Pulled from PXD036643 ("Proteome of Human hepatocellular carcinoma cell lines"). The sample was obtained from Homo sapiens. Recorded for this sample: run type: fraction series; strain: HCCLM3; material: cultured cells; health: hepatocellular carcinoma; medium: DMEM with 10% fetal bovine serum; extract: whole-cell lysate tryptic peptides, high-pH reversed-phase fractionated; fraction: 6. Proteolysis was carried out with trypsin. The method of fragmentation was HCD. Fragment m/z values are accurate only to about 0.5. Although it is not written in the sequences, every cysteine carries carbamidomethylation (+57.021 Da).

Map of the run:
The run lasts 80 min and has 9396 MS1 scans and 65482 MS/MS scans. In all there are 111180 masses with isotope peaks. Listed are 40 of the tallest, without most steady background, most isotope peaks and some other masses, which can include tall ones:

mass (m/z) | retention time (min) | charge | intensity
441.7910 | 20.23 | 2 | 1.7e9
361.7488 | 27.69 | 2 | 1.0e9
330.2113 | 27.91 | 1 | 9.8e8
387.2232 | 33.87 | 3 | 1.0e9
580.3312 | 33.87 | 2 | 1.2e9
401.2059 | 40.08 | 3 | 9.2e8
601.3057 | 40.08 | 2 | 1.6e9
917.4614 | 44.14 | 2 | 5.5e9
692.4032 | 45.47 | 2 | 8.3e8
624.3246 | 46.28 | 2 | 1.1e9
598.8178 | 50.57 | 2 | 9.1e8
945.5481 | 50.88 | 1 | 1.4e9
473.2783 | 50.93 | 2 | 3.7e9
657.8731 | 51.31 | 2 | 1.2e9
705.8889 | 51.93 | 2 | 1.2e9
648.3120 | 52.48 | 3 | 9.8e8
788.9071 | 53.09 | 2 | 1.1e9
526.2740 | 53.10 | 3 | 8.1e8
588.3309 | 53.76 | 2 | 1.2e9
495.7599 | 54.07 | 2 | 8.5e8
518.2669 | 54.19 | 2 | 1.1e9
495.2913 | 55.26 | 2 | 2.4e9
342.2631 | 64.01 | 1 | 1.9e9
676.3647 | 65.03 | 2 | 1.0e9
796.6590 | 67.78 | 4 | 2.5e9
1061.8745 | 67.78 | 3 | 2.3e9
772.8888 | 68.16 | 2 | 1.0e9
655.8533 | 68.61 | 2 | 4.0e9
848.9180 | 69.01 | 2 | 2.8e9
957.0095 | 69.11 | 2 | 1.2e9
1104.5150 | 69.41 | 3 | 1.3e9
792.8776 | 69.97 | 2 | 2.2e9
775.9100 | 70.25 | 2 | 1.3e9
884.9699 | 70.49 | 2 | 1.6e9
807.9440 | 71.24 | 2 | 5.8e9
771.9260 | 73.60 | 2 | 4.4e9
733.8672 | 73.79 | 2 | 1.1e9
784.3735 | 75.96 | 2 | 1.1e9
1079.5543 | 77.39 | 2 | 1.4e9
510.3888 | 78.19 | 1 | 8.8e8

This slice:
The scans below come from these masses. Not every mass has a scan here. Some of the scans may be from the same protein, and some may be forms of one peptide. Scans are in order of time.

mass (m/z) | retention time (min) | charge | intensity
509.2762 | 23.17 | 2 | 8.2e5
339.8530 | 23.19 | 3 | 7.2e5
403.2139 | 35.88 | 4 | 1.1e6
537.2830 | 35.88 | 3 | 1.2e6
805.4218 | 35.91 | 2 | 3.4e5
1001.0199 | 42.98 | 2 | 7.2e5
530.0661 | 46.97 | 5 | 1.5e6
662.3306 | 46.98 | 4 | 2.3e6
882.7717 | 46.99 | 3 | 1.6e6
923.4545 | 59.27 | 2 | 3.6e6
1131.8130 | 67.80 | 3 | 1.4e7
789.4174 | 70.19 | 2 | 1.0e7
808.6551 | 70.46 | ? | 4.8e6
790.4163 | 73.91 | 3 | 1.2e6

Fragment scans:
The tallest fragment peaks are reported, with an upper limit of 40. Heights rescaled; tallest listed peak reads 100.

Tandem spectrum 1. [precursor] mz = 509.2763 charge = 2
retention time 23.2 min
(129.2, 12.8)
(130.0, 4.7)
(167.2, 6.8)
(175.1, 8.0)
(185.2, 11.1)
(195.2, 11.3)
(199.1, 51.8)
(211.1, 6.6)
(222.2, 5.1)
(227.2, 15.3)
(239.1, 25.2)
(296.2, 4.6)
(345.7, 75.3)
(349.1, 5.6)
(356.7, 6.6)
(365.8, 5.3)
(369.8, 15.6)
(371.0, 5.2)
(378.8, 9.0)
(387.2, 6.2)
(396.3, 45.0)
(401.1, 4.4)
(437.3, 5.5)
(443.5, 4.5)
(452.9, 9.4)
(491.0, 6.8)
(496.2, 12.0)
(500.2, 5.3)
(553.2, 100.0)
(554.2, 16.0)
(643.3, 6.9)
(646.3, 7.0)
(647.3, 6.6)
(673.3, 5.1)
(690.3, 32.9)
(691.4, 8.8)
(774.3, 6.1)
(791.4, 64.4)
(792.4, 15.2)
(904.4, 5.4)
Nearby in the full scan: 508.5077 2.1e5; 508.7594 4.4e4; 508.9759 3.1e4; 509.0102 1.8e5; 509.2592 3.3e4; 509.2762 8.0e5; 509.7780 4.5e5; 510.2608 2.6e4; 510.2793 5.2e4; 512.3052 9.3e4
First choice: LITHGFSSR (99%)
From: U3 small nucleolar ribonucleoprotein protein IMP4 (IMP4, Q96G21)
Assignments: y1 (175.1) | a2 (199.1) | b2 (227.2) | y6++ (345.7) | y3 (349.1) | b7-H2O++ (369.8) | b7++ (378.8) | y7-H2O++ (387.2) | y7++ (396.3) | a4 (437.3) | y8++ (452.9) | y4 (496.2) | parent-H2O++ (500.2) | y5 (553.2) | y5 isotope (554.2) | y6-NH3 (673.3) | y6 (690.3) | y6 isotope (691.4) | y7-NH3 (774.3) | y7 (791.4) | y7 isotope (792.4) | y8 (904.4)

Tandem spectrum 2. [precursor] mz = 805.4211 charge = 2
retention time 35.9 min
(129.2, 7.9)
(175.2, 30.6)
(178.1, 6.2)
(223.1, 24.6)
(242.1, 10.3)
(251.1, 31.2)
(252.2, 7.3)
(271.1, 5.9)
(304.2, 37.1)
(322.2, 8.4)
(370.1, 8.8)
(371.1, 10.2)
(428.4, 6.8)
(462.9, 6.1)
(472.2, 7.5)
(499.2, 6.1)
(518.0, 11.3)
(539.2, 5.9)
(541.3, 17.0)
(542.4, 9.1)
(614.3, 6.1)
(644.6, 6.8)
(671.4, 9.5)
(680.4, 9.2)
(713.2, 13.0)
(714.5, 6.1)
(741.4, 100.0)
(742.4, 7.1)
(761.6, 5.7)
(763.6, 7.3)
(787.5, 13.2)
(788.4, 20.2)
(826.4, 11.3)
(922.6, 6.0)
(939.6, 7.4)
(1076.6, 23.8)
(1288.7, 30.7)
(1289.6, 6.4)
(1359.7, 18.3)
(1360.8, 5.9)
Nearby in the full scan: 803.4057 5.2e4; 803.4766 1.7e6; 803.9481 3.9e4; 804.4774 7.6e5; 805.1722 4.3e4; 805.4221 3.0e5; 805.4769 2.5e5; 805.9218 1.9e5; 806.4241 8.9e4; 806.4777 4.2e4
First choice: HLAPDHLLQICHR (99%)
From: PH-interacting protein (PHIP, Q8WWQ0)
Assignments: y1 (175.2) | a2 (223.1) | b2 (251.1) | b3-H2O (304.2) | b3 (322.2) | y3 (472.2) | b6 (671.4) | y11++ (680.4) | y5 (713.2) | y6 (826.4) | y7-NH3 (922.6) | y7 (939.6) | y8 (1076.6) | y10 (1288.7) | y10 isotope (1289.6) | y11 (1359.7) | y11 isotope (1360.8)

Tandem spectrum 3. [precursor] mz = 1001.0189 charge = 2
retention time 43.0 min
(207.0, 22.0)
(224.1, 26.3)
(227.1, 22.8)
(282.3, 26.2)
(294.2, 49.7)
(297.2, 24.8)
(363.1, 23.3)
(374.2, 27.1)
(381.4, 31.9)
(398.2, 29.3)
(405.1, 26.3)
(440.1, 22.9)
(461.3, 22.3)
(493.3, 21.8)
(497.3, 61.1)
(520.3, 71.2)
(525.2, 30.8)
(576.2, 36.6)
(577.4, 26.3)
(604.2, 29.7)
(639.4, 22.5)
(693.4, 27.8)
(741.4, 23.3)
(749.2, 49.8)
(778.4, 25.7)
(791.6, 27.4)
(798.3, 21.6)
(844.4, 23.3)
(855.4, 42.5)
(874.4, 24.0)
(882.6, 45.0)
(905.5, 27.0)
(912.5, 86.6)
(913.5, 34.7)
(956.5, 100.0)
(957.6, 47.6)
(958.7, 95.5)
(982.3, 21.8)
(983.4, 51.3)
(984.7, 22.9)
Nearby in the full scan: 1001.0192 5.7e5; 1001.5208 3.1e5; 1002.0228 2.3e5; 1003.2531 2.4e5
First choice: LCNHPALVLTPQHPEFK (90%)
From: TATA-binding protein-associated factor 172 (BTAF1, O14981)
Assignments: y2 (294.2) | y4 (520.3) | b4 (525.2) | b5-H2O (604.2) | y5-H2O (639.4) | b6 (693.4) | b13++ (741.4) | a7 (778.4) | y7 (882.6) | b8 (905.5) | y8 (983.4)

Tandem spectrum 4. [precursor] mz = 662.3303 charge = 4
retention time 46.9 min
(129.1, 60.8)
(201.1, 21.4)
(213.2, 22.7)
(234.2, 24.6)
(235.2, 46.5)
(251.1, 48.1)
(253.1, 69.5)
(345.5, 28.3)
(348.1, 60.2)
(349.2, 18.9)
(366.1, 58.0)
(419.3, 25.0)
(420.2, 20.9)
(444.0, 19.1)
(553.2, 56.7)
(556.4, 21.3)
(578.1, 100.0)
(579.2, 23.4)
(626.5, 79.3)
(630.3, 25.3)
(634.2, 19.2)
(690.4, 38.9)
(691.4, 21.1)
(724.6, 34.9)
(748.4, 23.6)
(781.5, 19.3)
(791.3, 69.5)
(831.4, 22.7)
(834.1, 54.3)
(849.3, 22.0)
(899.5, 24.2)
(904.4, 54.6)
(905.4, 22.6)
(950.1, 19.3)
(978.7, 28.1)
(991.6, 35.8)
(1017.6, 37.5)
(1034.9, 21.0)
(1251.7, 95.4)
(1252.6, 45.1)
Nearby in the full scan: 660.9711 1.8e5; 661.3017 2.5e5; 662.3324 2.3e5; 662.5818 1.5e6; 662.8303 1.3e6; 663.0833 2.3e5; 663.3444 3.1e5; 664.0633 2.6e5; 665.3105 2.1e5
Compared with scan 1, the neutral mass is about 1628.75 Da heavier. The peaks in common include that scan's y5, y7 and y8.
First choice: HDIPDLGTMSEAKPHLITHGFSSR (99%)
From: U3 small nucleolar ribonucleoprotein protein IMP4 (IMP4, Q96G21)
Assignments: b2 (253.1) | b3-H2O (348.1) | b3 (366.1) | y5 (553.2) | y15+++ (556.4) | b5 (578.1) | b5 isotope (579.2) | y11++ (626.5) | b12++ (634.2) | y6 or y12++ (690.4) | b7 (748.4) | y14-H2O++ (781.5) | y7 (791.3) | b8-H2O or y23-H2O+++ (831.4) | y15++ (834.1) | b8 (849.3) | y16++ (899.5) | y8 (904.4) | y8 isotope (905.4) | y17++ (950.1) | y18++ (978.7) | y9 (1017.6) | y19++ (1034.9) | y11 (1251.7) | y11 isotope (1252.6)

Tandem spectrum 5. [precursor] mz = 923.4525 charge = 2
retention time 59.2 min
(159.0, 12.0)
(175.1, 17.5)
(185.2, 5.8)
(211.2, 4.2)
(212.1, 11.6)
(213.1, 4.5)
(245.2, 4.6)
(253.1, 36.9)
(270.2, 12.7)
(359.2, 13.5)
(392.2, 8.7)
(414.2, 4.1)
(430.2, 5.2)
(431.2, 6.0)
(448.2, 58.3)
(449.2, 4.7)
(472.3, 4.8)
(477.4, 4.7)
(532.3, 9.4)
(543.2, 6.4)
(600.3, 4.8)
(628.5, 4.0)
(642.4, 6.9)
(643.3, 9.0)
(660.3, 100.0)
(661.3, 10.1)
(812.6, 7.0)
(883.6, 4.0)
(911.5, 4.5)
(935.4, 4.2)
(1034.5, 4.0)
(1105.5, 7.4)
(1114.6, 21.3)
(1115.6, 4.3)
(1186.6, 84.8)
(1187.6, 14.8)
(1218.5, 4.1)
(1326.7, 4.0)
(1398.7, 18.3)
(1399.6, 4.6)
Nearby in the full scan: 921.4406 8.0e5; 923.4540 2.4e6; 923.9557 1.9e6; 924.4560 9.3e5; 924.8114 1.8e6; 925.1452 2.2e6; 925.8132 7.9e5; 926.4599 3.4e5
First choice: LRPNFLAVCDPDWSR (99%)
From: Phospholipid phosphatase 2 (PLPP2, O43688)
Assignments: immonium W (159.0) | y1 (175.1) | y2-NH3 (245.2) | b2-NH3 (253.1) | b2 (270.2) | y3-H2O (430.2) | y3-NH3 (431.2) | y3 (448.2) | y3 isotope (449.2) | a5 (600.3) | b5 (628.5) | y5-NH3 (643.3) | y5 (660.3) | y5 isotope (661.3) | b7 (812.6) | a8 (883.6) | b8 (911.5) | y7 (935.4) | y8 (1034.5) | y9 (1105.5) | b10 (1186.6) | b10 isotope (1187.6) | y10 (1218.5) | b12 (1398.7) | b12 isotope (1399.6)

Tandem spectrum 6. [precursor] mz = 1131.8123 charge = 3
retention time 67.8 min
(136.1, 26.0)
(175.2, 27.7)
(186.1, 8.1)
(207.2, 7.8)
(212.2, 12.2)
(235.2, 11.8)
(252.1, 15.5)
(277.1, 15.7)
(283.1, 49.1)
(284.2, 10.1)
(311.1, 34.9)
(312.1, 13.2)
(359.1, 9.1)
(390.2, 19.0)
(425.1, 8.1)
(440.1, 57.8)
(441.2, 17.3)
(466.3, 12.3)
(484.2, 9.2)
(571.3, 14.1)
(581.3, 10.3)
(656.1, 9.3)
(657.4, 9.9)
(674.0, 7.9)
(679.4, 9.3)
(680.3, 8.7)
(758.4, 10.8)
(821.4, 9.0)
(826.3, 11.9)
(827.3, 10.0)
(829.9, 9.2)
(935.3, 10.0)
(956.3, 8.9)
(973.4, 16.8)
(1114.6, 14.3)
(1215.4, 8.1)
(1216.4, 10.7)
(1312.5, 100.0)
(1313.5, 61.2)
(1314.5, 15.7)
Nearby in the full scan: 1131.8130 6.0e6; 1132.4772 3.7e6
First choice: YFEMIHNVDDCGFSLNHPN(+0.98)QFFCESQR via the M+1 peak (35%); alternatively YFEMIHNVDDCGFSLNHPNQFFCESQR via the M+2 peak (20%); alternatively YFEMIHNVDDCGFSLNHPNQ(+0.98)FFCESQR via the M+1 peak (15%); alternatively YFEMIHNVDDCGFSLN(+0.98)HPNQFFCESQR via the M+1 peak (15%)
From: DNA primase large subunit (PRIM2, P49643)
Assignments (top candidate): immonium Y (136.1) | y1 (175.2) | a2 (283.1) | b2 (311.1) | y3 (390.2) | b3 (440.1) | b3 isotope (441.2) | b4 (571.3) | y10++ or y16+++ (657.4) | y5 (679.4) | b6 (821.4) | y6 (826.3) | b7 (935.3) | y7-NH3 or y15++ (956.3) | y7 (973.4) | y9 (1216.4) | y10 (1313.5) | y10 isotope (1314.5)

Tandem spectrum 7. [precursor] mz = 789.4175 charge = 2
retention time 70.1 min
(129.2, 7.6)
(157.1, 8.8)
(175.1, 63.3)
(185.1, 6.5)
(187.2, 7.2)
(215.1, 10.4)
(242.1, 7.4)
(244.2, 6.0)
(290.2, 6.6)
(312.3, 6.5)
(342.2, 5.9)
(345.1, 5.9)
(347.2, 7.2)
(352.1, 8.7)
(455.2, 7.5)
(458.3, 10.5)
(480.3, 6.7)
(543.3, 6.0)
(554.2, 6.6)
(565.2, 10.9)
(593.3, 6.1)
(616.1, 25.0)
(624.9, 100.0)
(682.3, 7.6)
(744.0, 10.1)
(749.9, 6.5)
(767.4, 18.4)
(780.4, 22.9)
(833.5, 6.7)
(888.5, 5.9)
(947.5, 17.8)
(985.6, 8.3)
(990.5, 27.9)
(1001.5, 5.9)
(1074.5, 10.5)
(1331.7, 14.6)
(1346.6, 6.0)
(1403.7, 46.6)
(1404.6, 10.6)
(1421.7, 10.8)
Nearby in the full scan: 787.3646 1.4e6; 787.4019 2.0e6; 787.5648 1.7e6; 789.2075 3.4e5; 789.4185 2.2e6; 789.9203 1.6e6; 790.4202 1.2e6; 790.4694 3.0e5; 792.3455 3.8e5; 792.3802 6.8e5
First choice: LTDQLPLIIVCDR + a sodium ion in place of a proton (+21.982 Da) (site open) (90%)
From: Clathrin heavy chain 1 (CLTC, Q00610) (or a close relative)
Assignments: y1-H2O (157.1) | y1 (175.1) | a2 (187.2) | b2 (215.1) | y2 (290.2) | b3 (352.1) | b4 (480.3) | a5 (565.2) | b5 (593.3) | y11++ (682.3) | parent-H2O++ (780.4) | y8 (985.6) | a9 (1001.5) | y11-NH3 (1346.6) | b12 (1403.7) | b12 isotope (1404.6)

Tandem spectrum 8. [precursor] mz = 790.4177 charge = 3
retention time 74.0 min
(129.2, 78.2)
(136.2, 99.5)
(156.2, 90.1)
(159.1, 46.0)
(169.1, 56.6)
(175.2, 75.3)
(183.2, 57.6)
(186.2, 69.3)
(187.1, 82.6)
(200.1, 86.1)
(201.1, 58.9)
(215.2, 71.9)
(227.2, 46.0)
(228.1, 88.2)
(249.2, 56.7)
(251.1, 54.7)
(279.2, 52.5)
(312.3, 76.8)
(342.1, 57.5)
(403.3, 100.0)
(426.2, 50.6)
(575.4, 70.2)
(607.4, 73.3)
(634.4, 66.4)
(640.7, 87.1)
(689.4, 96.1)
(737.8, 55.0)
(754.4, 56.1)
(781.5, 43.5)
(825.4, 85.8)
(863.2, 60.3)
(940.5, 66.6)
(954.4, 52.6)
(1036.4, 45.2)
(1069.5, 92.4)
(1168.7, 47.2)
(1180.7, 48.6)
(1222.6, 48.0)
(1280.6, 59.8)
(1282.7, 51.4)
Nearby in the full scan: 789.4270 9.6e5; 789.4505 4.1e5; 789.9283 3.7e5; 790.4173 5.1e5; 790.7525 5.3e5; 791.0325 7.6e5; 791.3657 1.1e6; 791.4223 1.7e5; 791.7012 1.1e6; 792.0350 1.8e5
First choice: KFDVNTSAVQVLIEHIGN(+0.98)LDR (90%)
From: Clathrin heavy chain 1 (CLTC, Q00610)
Assignments: y1 (175.2) | y3 (403.3) | y5 (575.4) | y11++ (640.7) | y13++ (754.4) | y7 (825.4) | y17++ (940.5) | y8 (954.4) | y10 (1180.7)

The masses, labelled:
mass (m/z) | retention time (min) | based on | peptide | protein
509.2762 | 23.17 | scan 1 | LITHGFSSR | IMP4
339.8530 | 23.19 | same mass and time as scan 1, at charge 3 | LITHGFSSR | IMP4
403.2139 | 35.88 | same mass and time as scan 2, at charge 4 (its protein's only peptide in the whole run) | HLAPDHLLQICHR | PHIP (rests on one peptide)
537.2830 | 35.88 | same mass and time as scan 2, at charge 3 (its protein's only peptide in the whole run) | HLAPDHLLQICHR | PHIP (rests on one peptide)
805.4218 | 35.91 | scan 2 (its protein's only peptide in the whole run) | HLAPDHLLQICHR | PHIP (rests on one peptide)
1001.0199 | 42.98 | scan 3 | LCNHPALVLTPQHPEFK | BTAF1
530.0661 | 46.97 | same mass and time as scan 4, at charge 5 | HDIPDLGTMSEAKPHLITHGFSSR | IMP4
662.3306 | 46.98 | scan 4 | HDIPDLGTMSEAKPHLITHGFSSR | IMP4
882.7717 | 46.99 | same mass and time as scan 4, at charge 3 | HDIPDLGTMSEAKPHLITHGFSSR | IMP4
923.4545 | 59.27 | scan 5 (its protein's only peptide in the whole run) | LRPNFLAVCDPDWSR | PLPP2 (rests on one peptide)
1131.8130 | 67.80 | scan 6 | YFEMIHNVDDCGFSLNHPN(+0.98)QFFCESQR via the M+1 peak (uncertain) | PRIM2
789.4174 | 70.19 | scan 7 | LTDQLPLIIVCDR + a sodium ion in place of a proton (+21.982 Da) (site open) | CLTC (or a close relative)
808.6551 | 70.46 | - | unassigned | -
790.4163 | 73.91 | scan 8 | KFDVNTSAVQVLIEHIGN(+0.98)LDR | CLTC

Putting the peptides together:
- Scans 1 and 4: 2 peptides of U3 small nucleolar ribonucleoprotein protein IMP4 (IMP4, Q96G21). These scans cover residues 171-194 of its 291 residues.
- Scans 7 and 8: 2 peptides of Clathrin heavy chain 1 (CLTC, Q00610). These scans cover residues 768-780 and 1074-1094 of its 1675 residues. 1 of the peptides could also come from a close relative.